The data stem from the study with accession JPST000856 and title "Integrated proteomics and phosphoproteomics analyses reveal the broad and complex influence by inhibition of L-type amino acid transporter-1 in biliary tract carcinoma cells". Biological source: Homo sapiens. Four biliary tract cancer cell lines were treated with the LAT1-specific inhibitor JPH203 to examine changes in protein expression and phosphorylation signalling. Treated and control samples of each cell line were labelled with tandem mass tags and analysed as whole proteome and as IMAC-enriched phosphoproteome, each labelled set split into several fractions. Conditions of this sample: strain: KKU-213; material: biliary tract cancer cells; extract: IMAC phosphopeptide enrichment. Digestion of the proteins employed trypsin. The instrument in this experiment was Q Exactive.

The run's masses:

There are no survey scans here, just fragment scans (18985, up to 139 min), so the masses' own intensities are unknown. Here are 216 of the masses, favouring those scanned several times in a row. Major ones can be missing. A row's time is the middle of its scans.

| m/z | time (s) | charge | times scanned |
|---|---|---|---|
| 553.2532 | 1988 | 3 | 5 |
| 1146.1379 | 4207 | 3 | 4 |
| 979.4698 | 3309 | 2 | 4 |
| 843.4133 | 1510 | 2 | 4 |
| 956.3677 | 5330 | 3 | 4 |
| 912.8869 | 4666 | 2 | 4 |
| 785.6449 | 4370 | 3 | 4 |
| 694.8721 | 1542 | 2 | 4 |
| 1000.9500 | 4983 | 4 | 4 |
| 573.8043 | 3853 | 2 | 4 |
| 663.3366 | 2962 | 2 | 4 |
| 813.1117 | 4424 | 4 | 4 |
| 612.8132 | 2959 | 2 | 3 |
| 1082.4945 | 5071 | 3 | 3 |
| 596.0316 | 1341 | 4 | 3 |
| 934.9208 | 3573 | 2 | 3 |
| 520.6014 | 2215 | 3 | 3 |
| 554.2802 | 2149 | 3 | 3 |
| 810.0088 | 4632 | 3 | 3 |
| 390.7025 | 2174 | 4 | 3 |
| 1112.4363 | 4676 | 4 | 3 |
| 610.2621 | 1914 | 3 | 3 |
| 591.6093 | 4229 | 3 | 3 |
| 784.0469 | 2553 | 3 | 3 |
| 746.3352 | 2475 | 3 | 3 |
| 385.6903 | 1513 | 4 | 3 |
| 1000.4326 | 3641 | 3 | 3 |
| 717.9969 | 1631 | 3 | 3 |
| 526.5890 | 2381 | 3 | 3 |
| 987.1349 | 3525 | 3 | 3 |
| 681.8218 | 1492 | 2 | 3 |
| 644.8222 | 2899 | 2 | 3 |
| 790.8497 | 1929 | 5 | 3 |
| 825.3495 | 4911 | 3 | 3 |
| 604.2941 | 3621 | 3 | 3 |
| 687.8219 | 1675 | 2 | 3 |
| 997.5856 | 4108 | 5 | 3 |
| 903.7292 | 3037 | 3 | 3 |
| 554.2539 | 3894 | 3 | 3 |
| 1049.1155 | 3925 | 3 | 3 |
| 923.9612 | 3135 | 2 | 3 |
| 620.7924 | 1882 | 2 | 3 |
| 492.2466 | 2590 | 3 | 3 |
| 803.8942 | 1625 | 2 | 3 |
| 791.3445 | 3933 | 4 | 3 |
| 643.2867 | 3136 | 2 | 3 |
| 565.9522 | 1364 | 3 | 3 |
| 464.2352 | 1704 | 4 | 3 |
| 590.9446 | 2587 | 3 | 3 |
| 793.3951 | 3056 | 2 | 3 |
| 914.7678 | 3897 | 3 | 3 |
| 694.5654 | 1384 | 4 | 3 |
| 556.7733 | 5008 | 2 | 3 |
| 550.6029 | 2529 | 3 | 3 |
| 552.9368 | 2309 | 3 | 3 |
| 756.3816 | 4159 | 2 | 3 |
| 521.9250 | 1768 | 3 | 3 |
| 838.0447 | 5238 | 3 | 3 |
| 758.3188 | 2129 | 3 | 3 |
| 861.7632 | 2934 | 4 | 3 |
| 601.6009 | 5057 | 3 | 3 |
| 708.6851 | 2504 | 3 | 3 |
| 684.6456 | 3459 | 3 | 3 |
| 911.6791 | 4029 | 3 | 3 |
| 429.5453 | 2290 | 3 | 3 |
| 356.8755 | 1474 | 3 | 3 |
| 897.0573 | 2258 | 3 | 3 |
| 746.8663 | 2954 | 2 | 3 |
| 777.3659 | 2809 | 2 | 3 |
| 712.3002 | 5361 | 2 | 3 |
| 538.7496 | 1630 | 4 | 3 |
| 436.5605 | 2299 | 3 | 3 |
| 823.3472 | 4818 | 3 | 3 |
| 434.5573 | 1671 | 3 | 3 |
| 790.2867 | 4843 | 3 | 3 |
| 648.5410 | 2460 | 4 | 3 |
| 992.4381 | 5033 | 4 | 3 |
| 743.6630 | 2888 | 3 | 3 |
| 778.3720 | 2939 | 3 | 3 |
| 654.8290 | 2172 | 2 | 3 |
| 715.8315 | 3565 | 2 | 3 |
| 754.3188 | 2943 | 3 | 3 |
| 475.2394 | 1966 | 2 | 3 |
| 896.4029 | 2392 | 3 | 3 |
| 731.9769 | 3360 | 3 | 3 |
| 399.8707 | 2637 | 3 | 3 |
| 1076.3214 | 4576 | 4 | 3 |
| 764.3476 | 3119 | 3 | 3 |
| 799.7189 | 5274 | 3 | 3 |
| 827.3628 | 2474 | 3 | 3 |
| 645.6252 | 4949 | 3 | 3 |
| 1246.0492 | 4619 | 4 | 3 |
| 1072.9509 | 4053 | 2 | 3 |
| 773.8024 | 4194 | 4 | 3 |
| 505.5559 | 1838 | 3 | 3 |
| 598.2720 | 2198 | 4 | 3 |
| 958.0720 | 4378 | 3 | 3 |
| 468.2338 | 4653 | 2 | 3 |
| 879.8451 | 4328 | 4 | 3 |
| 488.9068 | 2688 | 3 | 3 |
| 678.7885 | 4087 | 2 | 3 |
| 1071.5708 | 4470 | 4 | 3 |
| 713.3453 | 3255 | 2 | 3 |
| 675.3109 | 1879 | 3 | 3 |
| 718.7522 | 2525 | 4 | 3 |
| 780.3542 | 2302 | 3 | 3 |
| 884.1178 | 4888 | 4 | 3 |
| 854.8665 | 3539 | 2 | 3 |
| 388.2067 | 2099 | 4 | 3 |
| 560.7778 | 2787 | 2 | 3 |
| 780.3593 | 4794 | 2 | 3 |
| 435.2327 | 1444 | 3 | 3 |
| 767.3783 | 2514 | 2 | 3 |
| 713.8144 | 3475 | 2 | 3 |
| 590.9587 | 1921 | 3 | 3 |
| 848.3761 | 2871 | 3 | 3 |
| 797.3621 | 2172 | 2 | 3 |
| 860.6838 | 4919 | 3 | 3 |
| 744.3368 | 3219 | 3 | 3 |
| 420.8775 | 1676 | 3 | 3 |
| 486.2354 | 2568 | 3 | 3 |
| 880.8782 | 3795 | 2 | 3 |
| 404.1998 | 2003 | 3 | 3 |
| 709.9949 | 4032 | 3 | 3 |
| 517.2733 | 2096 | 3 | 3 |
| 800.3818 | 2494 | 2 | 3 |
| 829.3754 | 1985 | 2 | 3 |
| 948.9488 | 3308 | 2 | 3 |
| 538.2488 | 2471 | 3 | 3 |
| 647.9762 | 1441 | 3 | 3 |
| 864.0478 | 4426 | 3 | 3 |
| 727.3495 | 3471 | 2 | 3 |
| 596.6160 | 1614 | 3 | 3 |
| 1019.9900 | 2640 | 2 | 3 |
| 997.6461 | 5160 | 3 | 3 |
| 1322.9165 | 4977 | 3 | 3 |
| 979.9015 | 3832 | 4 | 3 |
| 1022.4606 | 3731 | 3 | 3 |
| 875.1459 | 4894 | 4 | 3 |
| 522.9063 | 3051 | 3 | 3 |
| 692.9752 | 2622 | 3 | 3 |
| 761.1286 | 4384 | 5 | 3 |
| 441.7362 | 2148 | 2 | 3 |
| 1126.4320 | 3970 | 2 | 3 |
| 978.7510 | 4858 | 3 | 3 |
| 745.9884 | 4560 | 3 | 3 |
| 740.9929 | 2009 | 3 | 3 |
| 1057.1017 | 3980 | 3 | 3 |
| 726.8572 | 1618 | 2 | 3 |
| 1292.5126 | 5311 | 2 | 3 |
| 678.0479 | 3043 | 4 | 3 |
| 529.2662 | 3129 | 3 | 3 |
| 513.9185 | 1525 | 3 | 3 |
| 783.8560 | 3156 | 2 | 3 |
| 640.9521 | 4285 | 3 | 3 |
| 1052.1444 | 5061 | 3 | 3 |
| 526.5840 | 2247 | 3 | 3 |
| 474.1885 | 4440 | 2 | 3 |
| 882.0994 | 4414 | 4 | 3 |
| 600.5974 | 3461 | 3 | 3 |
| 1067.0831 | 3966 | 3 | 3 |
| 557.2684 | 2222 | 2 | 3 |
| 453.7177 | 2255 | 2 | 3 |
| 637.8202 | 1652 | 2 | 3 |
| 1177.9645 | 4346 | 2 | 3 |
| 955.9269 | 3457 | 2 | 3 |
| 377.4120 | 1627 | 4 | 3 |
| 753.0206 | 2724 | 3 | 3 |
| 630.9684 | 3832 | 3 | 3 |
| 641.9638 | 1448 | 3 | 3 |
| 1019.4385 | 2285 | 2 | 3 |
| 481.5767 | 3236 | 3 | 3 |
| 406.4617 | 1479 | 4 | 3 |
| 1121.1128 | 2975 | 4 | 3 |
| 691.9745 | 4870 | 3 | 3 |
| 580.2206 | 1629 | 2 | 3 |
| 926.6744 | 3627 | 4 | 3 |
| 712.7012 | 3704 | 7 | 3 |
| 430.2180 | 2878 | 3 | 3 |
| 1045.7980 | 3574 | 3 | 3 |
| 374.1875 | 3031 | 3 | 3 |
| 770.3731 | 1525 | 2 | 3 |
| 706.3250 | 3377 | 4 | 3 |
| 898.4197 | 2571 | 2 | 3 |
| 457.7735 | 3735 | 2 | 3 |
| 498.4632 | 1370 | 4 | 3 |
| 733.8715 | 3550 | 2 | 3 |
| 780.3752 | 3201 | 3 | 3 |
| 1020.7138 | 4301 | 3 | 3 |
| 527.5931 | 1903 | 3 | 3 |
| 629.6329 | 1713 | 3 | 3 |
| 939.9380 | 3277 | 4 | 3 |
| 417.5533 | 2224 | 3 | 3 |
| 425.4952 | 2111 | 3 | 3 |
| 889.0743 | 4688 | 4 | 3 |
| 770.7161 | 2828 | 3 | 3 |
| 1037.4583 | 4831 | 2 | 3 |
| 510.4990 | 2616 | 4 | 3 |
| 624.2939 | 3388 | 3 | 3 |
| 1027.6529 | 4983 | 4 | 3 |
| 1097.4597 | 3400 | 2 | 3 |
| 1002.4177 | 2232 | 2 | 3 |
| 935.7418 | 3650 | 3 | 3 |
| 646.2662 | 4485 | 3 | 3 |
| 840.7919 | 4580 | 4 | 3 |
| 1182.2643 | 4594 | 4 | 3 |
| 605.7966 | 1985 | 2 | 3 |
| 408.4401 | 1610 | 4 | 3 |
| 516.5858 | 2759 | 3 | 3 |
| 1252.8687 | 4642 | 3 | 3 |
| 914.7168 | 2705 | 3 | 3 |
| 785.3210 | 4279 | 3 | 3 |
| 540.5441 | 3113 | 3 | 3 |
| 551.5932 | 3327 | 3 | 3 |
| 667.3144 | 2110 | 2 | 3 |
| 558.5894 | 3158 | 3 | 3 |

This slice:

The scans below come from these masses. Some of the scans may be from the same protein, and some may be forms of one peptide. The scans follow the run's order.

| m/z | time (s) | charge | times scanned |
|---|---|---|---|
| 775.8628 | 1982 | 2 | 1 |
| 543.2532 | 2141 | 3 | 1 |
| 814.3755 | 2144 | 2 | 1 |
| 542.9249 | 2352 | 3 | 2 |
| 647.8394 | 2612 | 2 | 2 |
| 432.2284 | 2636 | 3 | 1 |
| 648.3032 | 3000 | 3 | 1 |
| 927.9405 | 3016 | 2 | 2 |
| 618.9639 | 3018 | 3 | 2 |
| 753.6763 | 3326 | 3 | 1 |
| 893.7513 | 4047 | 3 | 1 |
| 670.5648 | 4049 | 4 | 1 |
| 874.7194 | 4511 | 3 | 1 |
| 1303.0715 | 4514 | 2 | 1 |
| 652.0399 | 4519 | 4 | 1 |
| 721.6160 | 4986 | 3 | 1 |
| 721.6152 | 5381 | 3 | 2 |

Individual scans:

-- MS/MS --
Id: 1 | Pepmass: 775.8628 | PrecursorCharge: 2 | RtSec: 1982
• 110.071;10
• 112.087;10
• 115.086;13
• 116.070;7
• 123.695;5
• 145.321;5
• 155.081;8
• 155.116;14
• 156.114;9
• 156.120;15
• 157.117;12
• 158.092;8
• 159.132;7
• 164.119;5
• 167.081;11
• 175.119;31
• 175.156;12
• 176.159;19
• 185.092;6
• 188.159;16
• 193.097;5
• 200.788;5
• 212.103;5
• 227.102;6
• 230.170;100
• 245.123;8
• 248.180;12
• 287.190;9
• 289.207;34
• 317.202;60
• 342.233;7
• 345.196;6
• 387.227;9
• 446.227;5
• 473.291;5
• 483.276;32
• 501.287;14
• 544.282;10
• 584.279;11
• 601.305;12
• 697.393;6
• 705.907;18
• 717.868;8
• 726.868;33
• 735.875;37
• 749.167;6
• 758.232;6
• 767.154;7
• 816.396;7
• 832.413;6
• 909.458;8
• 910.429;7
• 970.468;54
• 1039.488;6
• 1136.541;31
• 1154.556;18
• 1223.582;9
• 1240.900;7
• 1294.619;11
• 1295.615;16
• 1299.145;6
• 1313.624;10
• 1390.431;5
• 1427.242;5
Peak assignments: R-NH3 immonium 112.087; y1-NH3 158.092; y1 175.119; cleaved tag 230.170; a1 289.207; b1 317.202; b3-H3PO4 483.276; y6 544.282; y7-NH3 584.279; y7 601.305; precursor-H3PO4++ 726.868; y9 816.396; b8-H3PO4 909.458; y11 970.468; y12-H3PO4 1039.488; y13-H3PO4 1136.541
Putative peptide: (tmt)-SPS(ph)PGSQGPAGSGR (confidence 95%)
Source protein: Isoform 4 of RNA polymerase II subunit A C-terminal domain phosphatase (CTDP1, Q9Y5B0-4)

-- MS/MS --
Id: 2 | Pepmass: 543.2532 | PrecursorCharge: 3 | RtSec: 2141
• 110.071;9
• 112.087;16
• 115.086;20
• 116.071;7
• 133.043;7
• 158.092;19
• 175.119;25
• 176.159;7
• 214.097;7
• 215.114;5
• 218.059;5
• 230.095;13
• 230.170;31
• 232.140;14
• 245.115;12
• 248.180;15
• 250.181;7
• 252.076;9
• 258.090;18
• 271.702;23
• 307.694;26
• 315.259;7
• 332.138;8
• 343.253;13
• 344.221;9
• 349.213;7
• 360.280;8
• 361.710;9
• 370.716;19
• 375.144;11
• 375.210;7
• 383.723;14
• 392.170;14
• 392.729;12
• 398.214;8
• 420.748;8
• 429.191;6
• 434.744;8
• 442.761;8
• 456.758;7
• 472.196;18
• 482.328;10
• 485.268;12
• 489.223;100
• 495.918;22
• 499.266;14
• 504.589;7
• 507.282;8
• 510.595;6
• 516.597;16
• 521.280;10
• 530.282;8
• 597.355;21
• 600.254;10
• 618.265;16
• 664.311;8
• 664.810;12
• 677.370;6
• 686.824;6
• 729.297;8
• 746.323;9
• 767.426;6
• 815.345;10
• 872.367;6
Peak assignments: R-NH3 immonium 112.087; C(cam) immonium 133.043; y1-NH3 158.092; y1 175.119; y2-NH3 215.114; internal-C(cam)G 218.059; internal-PC(cam)-CO 230.095; cleaved tag 230.170; y2 232.140; y4++ 245.115; b2++ 250.181; internal-PC(cam) 258.090; b3++ 307.694; a1 315.259; b1 343.253; b4-H2O++ 349.213; y3-NH3 375.144; y3 392.170; b5-H3PO4++ 392.729; b6-H3PO4++ 456.758; y4-NH3 472.196; b2-NH3 482.328; y4 489.223; precursor-H3PO4+++ 510.595; b7-H3PO4++ 521.280; b3-NH3 597.355; y5-H2O 600.254; y5 618.265; y6-NH3 729.297; y6 746.323; y7-H3PO4 815.345
Putative peptide: (tmt)-IRDTS(ph)QEPC(cam)GR (confidence 60%); (tmt)-IRDT(ph)SQEPC(cam)GR (confidence 40%)
These differ only in where the modification sits.
Source protein: Isoform 2 of Ankyrin-3 (ANK3, Q12955-4) (or a close relative)

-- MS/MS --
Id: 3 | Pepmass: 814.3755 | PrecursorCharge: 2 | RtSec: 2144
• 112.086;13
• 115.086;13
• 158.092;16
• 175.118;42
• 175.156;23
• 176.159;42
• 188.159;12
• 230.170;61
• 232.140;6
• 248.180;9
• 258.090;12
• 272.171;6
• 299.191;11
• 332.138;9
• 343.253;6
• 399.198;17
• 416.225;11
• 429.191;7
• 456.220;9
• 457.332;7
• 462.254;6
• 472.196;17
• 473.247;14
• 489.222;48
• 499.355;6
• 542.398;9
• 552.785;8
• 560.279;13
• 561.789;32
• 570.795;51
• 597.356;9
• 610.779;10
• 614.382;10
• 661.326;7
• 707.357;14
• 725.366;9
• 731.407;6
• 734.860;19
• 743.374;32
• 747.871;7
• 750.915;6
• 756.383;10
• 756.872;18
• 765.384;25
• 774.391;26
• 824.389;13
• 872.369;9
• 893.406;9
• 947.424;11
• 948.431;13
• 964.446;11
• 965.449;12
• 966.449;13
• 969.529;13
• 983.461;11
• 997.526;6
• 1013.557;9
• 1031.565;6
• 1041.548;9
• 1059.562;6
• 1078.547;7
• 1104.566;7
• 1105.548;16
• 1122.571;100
Peak assignments: R-NH3 immonium 112.086; y1-NH3 158.092; y1 175.118; cleaved tag 230.170; y2 232.140; b1 343.253; y4-NH3 472.196; y4 489.222; b2 499.355; b3-NH3 597.356; b3 614.382; precursor-H3PO4++ 765.384; b7-H3PO4 1041.548
Putative peptide: (tmt)-IRDT(ph)SQEPC(cam)GR (confidence 60%); (tmt)-IRDTS(ph)QEPC(cam)GR (confidence 40%)
These differ only in where the modification sits.
Source protein: Isoform 2 of Ankyrin-3 (ANK3, Q12955-4) (or a close relative)

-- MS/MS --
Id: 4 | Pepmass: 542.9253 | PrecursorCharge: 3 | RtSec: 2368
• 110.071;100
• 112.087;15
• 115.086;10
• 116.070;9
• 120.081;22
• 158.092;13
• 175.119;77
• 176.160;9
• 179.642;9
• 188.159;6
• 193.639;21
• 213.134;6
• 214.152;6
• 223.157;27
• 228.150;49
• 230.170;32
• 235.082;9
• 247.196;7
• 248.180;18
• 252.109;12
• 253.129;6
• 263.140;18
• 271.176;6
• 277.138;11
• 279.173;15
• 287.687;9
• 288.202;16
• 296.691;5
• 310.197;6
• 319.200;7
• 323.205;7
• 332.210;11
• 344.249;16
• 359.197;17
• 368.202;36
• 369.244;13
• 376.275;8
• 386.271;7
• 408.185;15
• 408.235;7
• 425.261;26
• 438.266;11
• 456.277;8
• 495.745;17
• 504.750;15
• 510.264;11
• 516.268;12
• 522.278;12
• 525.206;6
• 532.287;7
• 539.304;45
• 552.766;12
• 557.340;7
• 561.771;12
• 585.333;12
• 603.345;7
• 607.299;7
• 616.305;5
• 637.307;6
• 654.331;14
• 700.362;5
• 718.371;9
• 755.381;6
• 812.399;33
Peak assignments: H immonium 110.071; R-NH3 immonium 112.087; F immonium 120.081; y1-NH3 158.092; y1 175.119; b1++ 193.639; y3++ 213.134; b2-H3PO4++ 228.150; cleaved tag 230.170; internal-NH 252.109; y2-NH3 271.176; b2++ 277.138; y2 288.202; b4-H3PO4++ 359.197; b1 386.271; b4++ 408.185; y3-NH3 408.235; y3 425.261; b7-H3PO4++ 495.745; precursor-H3PO4+++ 510.264; y4-NH3 522.278; y4 539.304; b8-H3PO4++ 552.766; y5-NH3 637.307; y5 654.331; y6 755.381; y7 812.399
Putative peptide: (tmt)-RS(ph)FN(deam)GTDNHIR (confidence 90%)
Source protein: Protein FAM83B (FAM83B, Q5T0W9)

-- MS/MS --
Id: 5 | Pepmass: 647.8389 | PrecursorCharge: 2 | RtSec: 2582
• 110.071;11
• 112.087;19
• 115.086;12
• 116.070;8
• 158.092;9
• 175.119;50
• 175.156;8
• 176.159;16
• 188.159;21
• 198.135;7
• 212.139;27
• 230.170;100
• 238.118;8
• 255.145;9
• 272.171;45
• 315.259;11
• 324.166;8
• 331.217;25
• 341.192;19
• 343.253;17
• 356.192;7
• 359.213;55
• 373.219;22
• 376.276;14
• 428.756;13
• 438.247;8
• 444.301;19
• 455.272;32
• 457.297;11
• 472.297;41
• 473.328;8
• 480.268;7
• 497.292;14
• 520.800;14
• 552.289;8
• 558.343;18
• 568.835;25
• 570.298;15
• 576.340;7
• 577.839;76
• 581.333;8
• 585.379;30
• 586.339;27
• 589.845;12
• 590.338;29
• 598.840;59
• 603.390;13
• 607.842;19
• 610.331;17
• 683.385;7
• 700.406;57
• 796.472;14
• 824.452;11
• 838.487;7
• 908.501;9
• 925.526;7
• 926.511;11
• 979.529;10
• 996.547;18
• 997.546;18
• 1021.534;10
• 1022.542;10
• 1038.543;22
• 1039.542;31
Peak assignments: R-NH3 immonium 112.087; y1-NH3 158.092; y1 175.119; cleaved tag 230.170; y2-NH3 255.145; y2 272.171; a1 331.217; y3-H3PO4 341.192; b1 359.213; b5++ 428.756; a2 444.301; b2 472.297; y4-H3PO4 497.292; b4 700.406; b6-H3PO4 925.526
Putative peptide: (tmt)-ELEVRS(ph)PR (confidence 99%)
Source protein: Dolichol-phosphate mannosyltransferase subunit 1 (DPM1, O60762)

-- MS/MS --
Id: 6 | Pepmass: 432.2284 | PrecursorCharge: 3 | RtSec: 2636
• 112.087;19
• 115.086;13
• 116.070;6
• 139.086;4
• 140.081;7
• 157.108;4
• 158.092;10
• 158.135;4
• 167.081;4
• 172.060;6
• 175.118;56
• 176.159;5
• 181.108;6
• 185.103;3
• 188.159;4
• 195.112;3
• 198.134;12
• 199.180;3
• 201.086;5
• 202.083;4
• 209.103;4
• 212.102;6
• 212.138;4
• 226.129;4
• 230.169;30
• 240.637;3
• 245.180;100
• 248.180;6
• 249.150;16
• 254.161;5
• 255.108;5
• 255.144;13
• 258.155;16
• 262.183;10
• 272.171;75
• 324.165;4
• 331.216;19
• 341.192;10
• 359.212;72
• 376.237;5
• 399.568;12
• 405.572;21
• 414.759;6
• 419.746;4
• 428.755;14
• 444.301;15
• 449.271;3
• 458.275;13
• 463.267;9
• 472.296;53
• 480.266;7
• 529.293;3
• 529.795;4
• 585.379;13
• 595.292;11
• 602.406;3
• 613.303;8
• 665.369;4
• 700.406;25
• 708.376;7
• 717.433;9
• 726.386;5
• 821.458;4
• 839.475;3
Same neutral mass as scan 5, at another charge. Recurring here: scan 5's b1, b2, b4, b5++, y1 and y2.
Peak assignments: R-NH3 immonium 112.087; y1-H2O 157.108; y1-NH3 158.092; y1 175.118; cleaved tag 230.169; y4-H3PO4++ 249.150; y2-H2O 254.161; y2-NH3 255.144; y2 272.171; a1 331.216; y3-H3PO4 341.192; b1 359.212; precursor-H3PO4+++ 399.568; b5++ 428.755; a2 444.301; b6-H3PO4++ 463.267; b2 472.296; b4 700.406; b5-NH3 839.475
Putative peptide: (tmt)-ELEVRS(ph)PR (confidence 99%)
Source protein: Dolichol-phosphate mannosyltransferase subunit 1 (DPM1, O60762)

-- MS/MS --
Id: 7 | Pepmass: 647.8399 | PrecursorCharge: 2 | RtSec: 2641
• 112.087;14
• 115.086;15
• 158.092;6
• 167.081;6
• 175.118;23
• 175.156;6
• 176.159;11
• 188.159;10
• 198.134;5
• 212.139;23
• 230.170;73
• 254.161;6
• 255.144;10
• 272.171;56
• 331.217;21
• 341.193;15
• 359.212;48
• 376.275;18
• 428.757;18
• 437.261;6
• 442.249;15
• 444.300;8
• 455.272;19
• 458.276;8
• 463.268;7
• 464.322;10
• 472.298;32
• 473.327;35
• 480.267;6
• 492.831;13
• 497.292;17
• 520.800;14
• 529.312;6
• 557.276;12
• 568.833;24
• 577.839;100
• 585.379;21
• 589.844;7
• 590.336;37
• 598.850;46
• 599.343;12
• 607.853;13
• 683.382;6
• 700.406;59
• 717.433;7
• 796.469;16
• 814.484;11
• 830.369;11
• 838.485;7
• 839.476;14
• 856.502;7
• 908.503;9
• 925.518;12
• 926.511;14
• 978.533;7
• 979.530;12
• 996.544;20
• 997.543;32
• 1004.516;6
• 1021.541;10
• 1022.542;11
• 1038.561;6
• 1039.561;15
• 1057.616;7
Same neutral mass as scan 6, in a different charge state and at about the same time. Recurring here: that scan's b1, b2, b4, b5++, y1 and y2.
Peak assignments: R-NH3 immonium 112.087; y1-NH3 158.092; y1 175.118; cleaved tag 230.170; y2-H2O 254.161; y2-NH3 255.144; y2 272.171; a1 331.217; y3-H3PO4 341.193; b1 359.212; b5++ 428.757; a2 444.300; b6-H3PO4++ 463.268; b2 472.298; y4-H3PO4 497.292; precursor-H3PO4++ 598.850; b4 700.406; b5-NH3 839.476; b5 856.502
Putative peptide: (tmt)-ELEVRS(ph)PR (confidence 99%)
Source protein: Dolichol-phosphate mannosyltransferase subunit 1 (DPM1, O60762)

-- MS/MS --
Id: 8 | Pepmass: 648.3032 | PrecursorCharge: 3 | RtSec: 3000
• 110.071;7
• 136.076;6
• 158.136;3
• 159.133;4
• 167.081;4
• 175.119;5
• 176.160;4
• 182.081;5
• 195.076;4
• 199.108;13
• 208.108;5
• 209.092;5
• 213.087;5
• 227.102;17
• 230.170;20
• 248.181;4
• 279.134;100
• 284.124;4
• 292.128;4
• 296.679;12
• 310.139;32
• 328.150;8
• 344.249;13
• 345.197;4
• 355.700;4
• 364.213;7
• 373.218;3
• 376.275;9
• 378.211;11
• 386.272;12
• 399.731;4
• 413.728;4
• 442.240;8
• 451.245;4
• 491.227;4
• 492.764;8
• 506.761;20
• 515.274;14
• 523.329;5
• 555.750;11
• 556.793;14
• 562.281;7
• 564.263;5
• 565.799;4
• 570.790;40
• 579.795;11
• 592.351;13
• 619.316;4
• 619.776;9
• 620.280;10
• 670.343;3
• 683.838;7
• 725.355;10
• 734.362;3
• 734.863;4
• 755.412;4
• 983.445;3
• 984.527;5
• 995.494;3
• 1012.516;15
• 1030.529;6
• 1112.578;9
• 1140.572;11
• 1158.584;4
Peak assignments: H immonium 110.071; Y immonium 136.076; y1 182.081; internal-PE-CO 199.108; internal-PE-H2O 209.092; internal-PE 227.102; cleaved tag 230.170; y2 279.134; internal-YAG 292.128; b3-H3PO4++ 296.679; internal-PET-H2O 310.139; internal-PET 328.150; b4-H3PO4++ 378.211; b1 386.272; b5-H3PO4++ 413.728; b6-H3PO4++ 442.240; b6++ 491.227; b7-H3PO4++ 506.761; b2 523.329; b7++ 555.750; b8-H3PO4++ 570.790; b3-H3PO4 592.351; b9-H3PO4++ 619.316; b8++ 619.776; b8++ 13C 620.280; b10-H3PO4++ 683.838; b11-H3PO4++ 734.362; b11-H3PO4++ 13C 734.863; b4-H3PO4 755.412; b7-H3PO4 1012.516; b8-H3PO4 1140.572
Putative peptide: (tmt)-RHS(ph)YAGEQPETVPY (confidence 99%)
Source protein: Protein FAM83B (FAM83B, Q5T0W9)

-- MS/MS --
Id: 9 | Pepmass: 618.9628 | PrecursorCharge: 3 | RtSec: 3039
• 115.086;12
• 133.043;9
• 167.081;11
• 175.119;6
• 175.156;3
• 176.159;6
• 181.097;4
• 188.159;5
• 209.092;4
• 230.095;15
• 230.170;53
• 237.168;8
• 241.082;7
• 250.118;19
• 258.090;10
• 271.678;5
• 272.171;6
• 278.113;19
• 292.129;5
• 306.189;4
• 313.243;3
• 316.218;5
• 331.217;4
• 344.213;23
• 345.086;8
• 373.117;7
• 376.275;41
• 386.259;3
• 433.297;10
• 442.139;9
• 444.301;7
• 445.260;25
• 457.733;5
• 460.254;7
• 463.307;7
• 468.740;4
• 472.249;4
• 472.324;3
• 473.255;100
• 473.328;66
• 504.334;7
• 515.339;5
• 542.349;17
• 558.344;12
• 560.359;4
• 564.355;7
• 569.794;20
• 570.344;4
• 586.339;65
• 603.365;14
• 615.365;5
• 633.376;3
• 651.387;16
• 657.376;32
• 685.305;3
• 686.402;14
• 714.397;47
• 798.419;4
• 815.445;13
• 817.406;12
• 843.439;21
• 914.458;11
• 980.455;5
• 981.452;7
Peak assignments: C(cam) immonium 133.043; internal-PC(cam)-CO 230.095; cleaved tag 230.170; y2++ 237.168; internal-PC(cam) 258.090; y3-H3PO4++ 271.678; a1 316.218; b1 344.213; internal-PC(cam)D 373.117; y1 376.275; a2 445.260; y6-H3PO4++ 457.733; b2 473.255; y2 473.328; y3-H3PO4 542.349; a3 558.344; b3 586.339; y4-H3PO4 657.376; a4 686.402; b4 714.397; a5 815.445; y5-H3PO4 817.406; b5 843.439; y6-H3PO4 914.458
Putative peptide: (tmt)-NELQEPC(cam)DS(ph)PK(tmt) (confidence 99%)
Source protein: Pre-mRNA cleavage complex 2 protein Pcf11 (PCF11, O94913)

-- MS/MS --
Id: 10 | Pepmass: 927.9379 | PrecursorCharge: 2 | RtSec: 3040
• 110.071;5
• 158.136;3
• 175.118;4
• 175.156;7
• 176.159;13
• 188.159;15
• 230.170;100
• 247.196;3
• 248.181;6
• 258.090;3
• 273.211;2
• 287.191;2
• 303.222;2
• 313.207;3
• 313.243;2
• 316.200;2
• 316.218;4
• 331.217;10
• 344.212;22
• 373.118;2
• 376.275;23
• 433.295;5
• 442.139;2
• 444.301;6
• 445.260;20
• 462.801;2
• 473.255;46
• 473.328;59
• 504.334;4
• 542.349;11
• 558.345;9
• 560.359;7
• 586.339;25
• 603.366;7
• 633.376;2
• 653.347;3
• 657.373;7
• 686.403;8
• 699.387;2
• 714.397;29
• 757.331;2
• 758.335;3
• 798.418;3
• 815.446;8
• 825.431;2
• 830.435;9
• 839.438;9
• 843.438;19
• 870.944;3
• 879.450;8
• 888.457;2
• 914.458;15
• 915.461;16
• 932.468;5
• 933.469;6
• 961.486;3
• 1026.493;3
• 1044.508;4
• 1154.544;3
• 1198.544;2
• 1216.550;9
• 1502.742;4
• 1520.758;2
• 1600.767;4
Same neutral mass as scan 9, at another charge and at about the same time. Recurring here: that scan's b1, b2, b3, b4, b5, y1 and y2.
Peak assignments: cleaved tag 230.170; internal-PC(cam) 258.090; a1 316.218; b1 344.212; internal-PC(cam)D 373.118; y1 376.275; a2 445.260; b2 473.255; y2 473.328; y3-H3PO4 542.349; a3 558.345; b3 586.339; y4-H3PO4 657.373; a4 686.403; b4 714.397; a5 815.446; b5-H2O 825.431; b5 843.438; y6-H3PO4 914.458; y6-H3PO4 13C 915.461
Putative peptide: (tmt)-NELQEPC(cam)DS(ph)PK(tmt) (confidence 99%)
Source protein: Pre-mRNA cleavage complex 2 protein Pcf11 (PCF11, O94913)

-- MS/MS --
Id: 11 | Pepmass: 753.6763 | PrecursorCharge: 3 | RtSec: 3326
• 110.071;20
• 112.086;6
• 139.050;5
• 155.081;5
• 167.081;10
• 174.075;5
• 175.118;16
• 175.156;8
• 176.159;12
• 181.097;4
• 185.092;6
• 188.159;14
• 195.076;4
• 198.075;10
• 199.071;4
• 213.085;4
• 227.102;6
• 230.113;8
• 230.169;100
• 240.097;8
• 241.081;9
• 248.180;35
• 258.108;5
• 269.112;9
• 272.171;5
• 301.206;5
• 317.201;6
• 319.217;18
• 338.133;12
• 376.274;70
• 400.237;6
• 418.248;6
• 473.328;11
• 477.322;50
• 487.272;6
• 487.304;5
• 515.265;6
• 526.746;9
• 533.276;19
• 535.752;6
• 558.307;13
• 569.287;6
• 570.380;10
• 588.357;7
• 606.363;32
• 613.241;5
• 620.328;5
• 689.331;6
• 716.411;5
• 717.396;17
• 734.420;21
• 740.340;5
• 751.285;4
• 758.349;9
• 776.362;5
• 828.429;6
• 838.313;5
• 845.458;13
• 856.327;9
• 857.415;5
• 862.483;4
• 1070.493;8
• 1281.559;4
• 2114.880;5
Peak assignments: cleaved tag 230.169; b1 317.201; y1 376.274; b2-H2O 400.237; b2 418.248; y2 477.322; b3-H2O 515.265; b3 533.276; y3-H2O 588.357; y3 606.363; b5-H3PO4 689.331; y4-H2O 716.411; y4-NH3 717.396; y4 734.420; b6-H3PO4 776.362; y5-NH3 845.458; b6-H2O 856.327; y5 862.483
Putative peptide: (tmt)-STDS(ph)SSVS(ph)GSLQQETK(tmt) (confidence 35%); (tmt)-STDSS(ph)SVS(ph)GSLQQETK(tmt) (confidence 20%); (tmt)-STDS(ph)SSVSGS(ph)LQQETK(tmt) (confidence 15%); (tmt)-STDSS(ph)SVSGS(ph)LQQETK(tmt) (confidence 10%); anything else (confidence 20%)
These differ only in where the modification sits.
Source protein: Caspase activity and apoptosis inhibitor 1 (CAAP1, Q9H8G2), if the peptide is right

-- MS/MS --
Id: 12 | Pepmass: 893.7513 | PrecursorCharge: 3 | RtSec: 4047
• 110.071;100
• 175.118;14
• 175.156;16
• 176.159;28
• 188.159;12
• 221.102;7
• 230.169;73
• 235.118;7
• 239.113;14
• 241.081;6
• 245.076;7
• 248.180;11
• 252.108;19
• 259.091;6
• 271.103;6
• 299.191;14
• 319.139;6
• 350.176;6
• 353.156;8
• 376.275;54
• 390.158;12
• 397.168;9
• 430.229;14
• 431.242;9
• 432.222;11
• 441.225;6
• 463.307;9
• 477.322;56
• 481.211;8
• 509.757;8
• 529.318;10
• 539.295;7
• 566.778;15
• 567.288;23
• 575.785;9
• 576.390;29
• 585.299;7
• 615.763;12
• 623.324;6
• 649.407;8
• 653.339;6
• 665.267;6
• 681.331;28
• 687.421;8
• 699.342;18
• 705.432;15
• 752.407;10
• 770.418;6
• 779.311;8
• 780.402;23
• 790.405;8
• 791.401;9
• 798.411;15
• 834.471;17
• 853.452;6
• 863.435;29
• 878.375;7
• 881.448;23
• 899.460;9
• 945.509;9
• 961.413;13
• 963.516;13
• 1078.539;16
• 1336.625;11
Peak assignments: H immonium 110.071; internal-TH-H2O 221.102; cleaved tag 230.169; internal-TH 239.113; internal-EE-H2O 241.081; internal-ED 245.076; internal-HN 252.108; internal-EE 259.091; internal-THN 353.156; y1 376.275; b4++ 390.158; b1 397.168; b2-H3PO4 430.229; b6-H3PO4++ 441.225; y2 477.322; b6-H2O++ 481.211; b7-H3PO4++ 509.757; b8-H3PO4++ 566.778; b3-H3PO4 567.288; y3 576.390; b8++ 615.763; b9-H3PO4++ 623.324; b3 665.267; b4-H3PO4 681.331; y4-H2O 687.421; y4 705.432; b4 779.311; b5-H3PO4 780.402; y5 834.471; b5 878.375; b6-H3PO4 881.448; y6-H2O 945.509; b6-H2O 961.413; y6 963.516; y7 1078.539; y9 1336.625
Putative peptide: (tmt)-S(ph)MHNVTHNLEEDEEEVTK(tmt) (confidence 99%)
Source protein: Protein FAM83B (FAM83B, Q5T0W9)

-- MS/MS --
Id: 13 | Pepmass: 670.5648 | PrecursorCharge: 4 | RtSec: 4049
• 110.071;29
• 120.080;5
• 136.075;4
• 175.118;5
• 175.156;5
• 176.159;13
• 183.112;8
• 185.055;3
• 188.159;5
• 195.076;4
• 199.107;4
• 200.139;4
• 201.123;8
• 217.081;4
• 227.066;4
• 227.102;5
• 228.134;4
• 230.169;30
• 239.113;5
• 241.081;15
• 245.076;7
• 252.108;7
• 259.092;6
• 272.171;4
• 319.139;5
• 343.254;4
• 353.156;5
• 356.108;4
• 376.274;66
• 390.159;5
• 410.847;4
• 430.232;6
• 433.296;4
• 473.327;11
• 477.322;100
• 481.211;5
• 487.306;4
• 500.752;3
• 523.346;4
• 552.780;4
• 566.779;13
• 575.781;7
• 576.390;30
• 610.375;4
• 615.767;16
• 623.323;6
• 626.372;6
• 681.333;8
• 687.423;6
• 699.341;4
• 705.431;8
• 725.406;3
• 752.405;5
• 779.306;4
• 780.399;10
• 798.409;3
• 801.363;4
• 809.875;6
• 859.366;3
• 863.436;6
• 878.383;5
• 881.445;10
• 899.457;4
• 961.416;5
The same neutral mass as scan 12, in a different charge state and at about the same time. Recurring here: that scan's b4, b4++, b5, b8++, y1, y2, y3 and y4.
Peak assignments: H immonium 110.071; internal-VT-H2O 183.112; internal-NL-CO 200.139; internal-VT 201.123; internal-ED-CO 217.081; internal-ED-H2O 227.066; internal-NL 228.134; cleaved tag 230.169; internal-TH 239.113; internal-EE-H2O 241.081; internal-ED 245.076; internal-HN 252.108; internal-EE 259.092; internal-THN 353.156; y1 376.274; b4++ 390.159; b8+++ 410.847; b2-H3PO4 430.232; y2 477.322; b6-H2O++ 481.211; b8-H3PO4++ 566.779; y3 576.390; b8++ 615.767; b9-H3PO4++ 623.323; b4-H3PO4 681.333; y4-H2O 687.423; y4 705.431; b4 779.306; b5-H3PO4 780.399; b12-H3PO4++ 809.875; b5 878.383; b6-H3PO4 881.445; b6-H2O 961.416
Putative peptide: (tmt)-S(ph)MHNVTHNLEEDEEEVTK(tmt) (confidence 99%)
Source protein: Protein FAM83B (FAM83B, Q5T0W9)

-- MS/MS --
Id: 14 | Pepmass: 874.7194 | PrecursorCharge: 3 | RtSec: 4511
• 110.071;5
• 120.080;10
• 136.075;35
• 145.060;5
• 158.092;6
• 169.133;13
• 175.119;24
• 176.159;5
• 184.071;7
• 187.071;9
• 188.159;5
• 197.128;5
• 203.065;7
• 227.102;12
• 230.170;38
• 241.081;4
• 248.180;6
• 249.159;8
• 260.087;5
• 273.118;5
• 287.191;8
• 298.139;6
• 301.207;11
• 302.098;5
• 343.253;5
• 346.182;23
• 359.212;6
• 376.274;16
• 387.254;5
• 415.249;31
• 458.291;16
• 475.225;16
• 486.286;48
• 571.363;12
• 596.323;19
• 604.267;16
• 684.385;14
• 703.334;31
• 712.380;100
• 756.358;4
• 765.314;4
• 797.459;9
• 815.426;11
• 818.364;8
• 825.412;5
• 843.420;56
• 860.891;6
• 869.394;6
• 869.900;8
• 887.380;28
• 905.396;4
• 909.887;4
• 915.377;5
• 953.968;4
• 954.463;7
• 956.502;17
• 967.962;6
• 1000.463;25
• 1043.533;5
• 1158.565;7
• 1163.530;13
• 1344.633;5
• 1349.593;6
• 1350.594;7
Peak assignments: Y immonium 136.075; y1-NH3 158.092; y1 175.119; internal-GE 187.071; internal-SD 203.065; internal-PE 227.102; cleaved tag 230.170; internal-SDG 260.087; internal-APE 298.139; b1 301.207; internal-DGE 302.098; y3 346.182; a2 387.254; b2 415.249; a3 458.291; y4 475.225; b3 486.286; y5 604.267; a5 684.385; y6 703.334; b5 712.380; y7 818.364; y8-H3PO4 887.380; y9-H3PO4 1000.463; y10-H3PO4 1163.530; y12-H3PO4 1349.593; y12-H3PO4 13C 1350.594
Putative peptide: (tmt)-ANAPEM(ox)LSDGEYIS(ph)DVEEGNR selected as M+1 (confidence 99%)
Source protein: Isoform 2 of Ankyrin-3 (ANK3, Q12955-4)

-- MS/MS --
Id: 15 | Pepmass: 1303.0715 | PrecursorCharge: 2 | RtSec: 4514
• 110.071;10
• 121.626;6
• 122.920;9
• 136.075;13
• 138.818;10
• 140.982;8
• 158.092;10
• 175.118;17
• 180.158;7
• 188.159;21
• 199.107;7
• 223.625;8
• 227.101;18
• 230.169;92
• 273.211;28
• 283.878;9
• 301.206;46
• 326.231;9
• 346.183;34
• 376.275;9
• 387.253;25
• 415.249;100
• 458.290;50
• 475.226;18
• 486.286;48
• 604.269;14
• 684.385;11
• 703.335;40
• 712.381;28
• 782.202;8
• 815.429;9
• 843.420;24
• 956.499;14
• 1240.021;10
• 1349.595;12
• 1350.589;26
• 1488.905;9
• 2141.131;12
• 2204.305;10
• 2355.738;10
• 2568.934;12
Peak assignments: Y immonium 136.075; y1-NH3 158.092; y1 175.118; internal-PE-CO 199.107; internal-PE 227.101; cleaved tag 230.169; a1 273.211; b1 301.206; y3 346.183; a2 387.253; b2 415.249; a3 458.290; y4 475.226; b3 486.286; y5 604.269; a5 684.385; y6 703.335; b5 712.381; a6 815.429; b6 843.420; b7 956.499; y12-H2O 1349.595
Putative peptide: (tmt)-ANAPEMLS(ph)DGEYISDVEEGNR (confidence 55%); (tmt)-ANAPEMLSDGEYIS(ph)DVEEGNR (confidence 45%)
These differ only in where the modification sits.
Source protein: Isoform 2 of Ankyrin-3 (ANK3, Q12955-4)

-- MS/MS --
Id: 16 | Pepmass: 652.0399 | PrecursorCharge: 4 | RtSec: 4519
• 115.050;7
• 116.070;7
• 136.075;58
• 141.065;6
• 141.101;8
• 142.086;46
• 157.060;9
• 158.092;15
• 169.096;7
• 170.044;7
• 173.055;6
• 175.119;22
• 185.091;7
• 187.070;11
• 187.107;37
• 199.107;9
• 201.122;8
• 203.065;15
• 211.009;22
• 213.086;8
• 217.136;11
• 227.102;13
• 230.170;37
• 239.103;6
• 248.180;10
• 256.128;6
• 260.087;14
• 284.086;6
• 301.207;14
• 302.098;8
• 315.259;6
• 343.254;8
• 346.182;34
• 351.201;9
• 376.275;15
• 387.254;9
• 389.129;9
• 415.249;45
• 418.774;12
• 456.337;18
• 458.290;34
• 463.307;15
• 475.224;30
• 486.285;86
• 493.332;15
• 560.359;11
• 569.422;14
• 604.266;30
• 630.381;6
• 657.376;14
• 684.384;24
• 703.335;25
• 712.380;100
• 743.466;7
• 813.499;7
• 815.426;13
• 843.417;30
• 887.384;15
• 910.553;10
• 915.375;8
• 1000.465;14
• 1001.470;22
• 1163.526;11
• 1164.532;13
Peak assignments: Y immonium 136.075; internal-AP-CO 141.101; y1-NH3 158.092; internal-AP 169.096; internal-DG 173.055; y1 175.119; internal-GE 187.070; internal-PE-CO 199.107; internal-LS 201.122; internal-SD 203.065; internal-PE 227.102; cleaved tag 230.170; internal-SDG 260.087; internal-DGE-H2O 284.086; b1 301.207; internal-DGE 302.098; y3 346.182; a2 387.254; internal-SDGE 389.129; b2 415.249; a3 458.290; y4 475.224; b3 486.285; y5 604.266; a5 684.384; y6 703.335; b5 712.380; a6 815.426; b6 843.417; y8-H3PO4 887.384; y9-H3PO4 1000.465; y10-H3PO4 1163.526; y10-H3PO4 13C 1164.532
Putative peptide: (tmt)-ANAPEMLSDGEYIS(ph)DVEEGNR (confidence 98%)
Source protein: Isoform 2 of Ankyrin-3 (ANK3, Q12955-4)

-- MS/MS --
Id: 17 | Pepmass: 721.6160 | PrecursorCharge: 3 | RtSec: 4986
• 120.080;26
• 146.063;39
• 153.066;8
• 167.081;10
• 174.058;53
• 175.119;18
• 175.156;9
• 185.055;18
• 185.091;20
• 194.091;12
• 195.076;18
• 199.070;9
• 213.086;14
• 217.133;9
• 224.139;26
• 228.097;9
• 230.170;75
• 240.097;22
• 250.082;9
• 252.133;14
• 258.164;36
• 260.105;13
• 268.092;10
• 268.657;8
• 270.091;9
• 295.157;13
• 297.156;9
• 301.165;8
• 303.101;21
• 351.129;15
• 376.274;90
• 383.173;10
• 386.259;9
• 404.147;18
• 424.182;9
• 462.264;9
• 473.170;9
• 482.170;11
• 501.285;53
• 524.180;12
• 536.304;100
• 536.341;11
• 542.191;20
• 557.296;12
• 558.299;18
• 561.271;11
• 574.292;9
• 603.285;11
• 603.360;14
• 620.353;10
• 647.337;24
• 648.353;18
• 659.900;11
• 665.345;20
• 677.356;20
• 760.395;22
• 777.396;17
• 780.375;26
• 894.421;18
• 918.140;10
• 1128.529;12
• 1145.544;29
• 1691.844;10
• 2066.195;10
Peak assignments: a1 146.063; b1 174.058; cleaved tag 230.170; y2++ 268.657; b2 303.101; y1 376.274; b3 404.147; b4-H2O 473.170; y2 536.304; y3-H2O 647.337; y3 665.345; y4 780.375; y5 894.421
Putative peptide: (ac)-METSSMLS(ph)S(ph)LNDEC(cam)K(tmt) (confidence 25%); (ac)-METS(ph)SMLS(ph)SLNDEC(cam)K(tmt) (confidence 15%); (ac)-METS(ph)S(ph)MLSSLNDEC(cam)K(tmt) (confidence 15%); (ac)-METSS(ph)MLS(ph)SLNDEC(cam)K(tmt) (confidence 15%); anything else (confidence 30%)
These differ only in where the modification sits.
Source protein: Protein FAM83B (FAM83B, Q5T0W9), if the peptide is right

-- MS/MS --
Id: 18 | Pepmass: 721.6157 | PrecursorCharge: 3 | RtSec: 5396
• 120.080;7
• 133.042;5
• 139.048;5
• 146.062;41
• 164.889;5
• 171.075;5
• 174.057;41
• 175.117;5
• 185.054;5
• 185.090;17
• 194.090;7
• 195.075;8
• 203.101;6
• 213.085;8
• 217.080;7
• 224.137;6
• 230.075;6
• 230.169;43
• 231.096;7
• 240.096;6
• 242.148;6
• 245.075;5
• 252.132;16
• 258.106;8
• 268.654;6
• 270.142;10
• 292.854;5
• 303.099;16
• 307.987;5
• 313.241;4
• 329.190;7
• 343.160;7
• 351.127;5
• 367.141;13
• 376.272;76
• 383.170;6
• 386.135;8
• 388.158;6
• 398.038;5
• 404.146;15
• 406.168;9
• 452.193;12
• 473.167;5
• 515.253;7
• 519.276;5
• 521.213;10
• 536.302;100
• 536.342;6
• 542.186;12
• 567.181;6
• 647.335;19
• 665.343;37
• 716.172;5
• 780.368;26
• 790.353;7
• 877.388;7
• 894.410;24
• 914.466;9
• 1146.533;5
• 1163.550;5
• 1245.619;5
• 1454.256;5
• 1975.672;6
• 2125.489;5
Peak assignments: C(cam) immonium 133.042; a1 146.062; b1 174.057; internal-ET-CO 203.101; internal-ET-H2O 213.085; internal-DE-CO 217.080; internal-ND 230.075; cleaved tag 230.169; internal-ET 231.096; internal-DE 245.075; y2++ 268.654; b2 303.099; internal-LND 343.160; y1 376.272; b3-H2O 386.135; b3 404.146; b4-H3PO4 473.167; y2-NH3 519.276; y2 536.302; y3-H2O 647.335; y3 665.343; y4 780.368; y5-NH3 877.388; y5 894.410; y8-H3PO4 1163.550
Putative peptide: (ac)-METS(ph)SMLS(ph)SLNDEC(cam)K(tmt) (confidence 25%); (ac)-METSS(ph)MLS(ph)SLNDEC(cam)K(tmt) (confidence 20%); (ac)-METS(ph)SMLSS(ph)LNDEC(cam)K(tmt) (confidence 15%); (ac)-METSS(ph)MLSS(ph)LNDEC(cam)K(tmt) (confidence 15%); anything else (confidence 25%)
These differ only in where the modification sits.
Source protein: Protein FAM83B (FAM83B, Q5T0W9), if the peptide is right

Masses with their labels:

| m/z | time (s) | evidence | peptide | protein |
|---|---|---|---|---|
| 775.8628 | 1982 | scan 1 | (tmt)-SPS(ph)PGSQGPAGSGR | CTDP1 |
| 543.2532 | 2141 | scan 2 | (tmt)-IRDTS(ph)QEPC(cam)GR (site uncertain) | ANK3 (or a close relative) |
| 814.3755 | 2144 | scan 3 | (tmt)-IRDT(ph)SQEPC(cam)GR (site uncertain) | ANK3 (or a close relative) |
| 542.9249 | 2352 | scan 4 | (tmt)-RS(ph)FN(deam)GTDNHIR | FAM83B |
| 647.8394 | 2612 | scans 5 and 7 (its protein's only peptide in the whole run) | (tmt)-ELEVRS(ph)PR | DPM1 (rests on one peptide) |
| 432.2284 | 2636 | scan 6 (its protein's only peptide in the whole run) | (tmt)-ELEVRS(ph)PR | DPM1 (rests on one peptide) |
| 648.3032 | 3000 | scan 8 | (tmt)-RHS(ph)YAGEQPETVPY | FAM83B |
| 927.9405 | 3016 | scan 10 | (tmt)-NELQEPC(cam)DS(ph)PK(tmt) | PCF11 |
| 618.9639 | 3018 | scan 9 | (tmt)-NELQEPC(cam)DS(ph)PK(tmt) | PCF11 |
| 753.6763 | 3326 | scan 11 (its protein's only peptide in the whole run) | (tmt)-STDS(ph)SSVS(ph)GSLQQETK(tmt) (only a guess) | CAAP1, if the peptide is right (rests on one peptide) |
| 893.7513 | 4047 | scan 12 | (tmt)-S(ph)MHNVTHNLEEDEEEVTK(tmt) | FAM83B |
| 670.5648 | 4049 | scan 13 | (tmt)-S(ph)MHNVTHNLEEDEEEVTK(tmt) | FAM83B |
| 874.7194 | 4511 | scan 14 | (tmt)-ANAPEM(ox)LSDGEYIS(ph)DVEEGNR selected as M+1 | ANK3 |
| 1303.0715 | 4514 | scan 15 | (tmt)-ANAPEMLS(ph)DGEYISDVEEGNR (site uncertain) | ANK3 |
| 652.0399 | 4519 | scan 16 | (tmt)-ANAPEMLSDGEYIS(ph)DVEEGNR | ANK3 |
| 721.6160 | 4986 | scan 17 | (ac)-METSSMLS(ph)S(ph)LNDEC(cam)K(tmt) (only a guess) | FAM83B, if the peptide is right |
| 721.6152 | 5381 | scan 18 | (ac)-METS(ph)SMLS(ph)SLNDEC(cam)K(tmt) (only a guess) | FAM83B, if the peptide is right |

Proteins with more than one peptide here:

- Scans 2, 3, 14, 15 and 16: 2 peptides of Isoform 2 of Ankyrin-3 (ANK3, Q12955-4). These scans cover residues 837-857 and 1402-1412 of its 1868 residues. 1 of the peptides could also come from a close relative.
- Scans 4, 8, 12 and 13: 3 peptides of Protein FAM83B (FAM83B, Q5T0W9). These scans cover residues 386-399, 465-475 and 709-726 of its 1011 residues. Scans 17 and 18 may belong here too.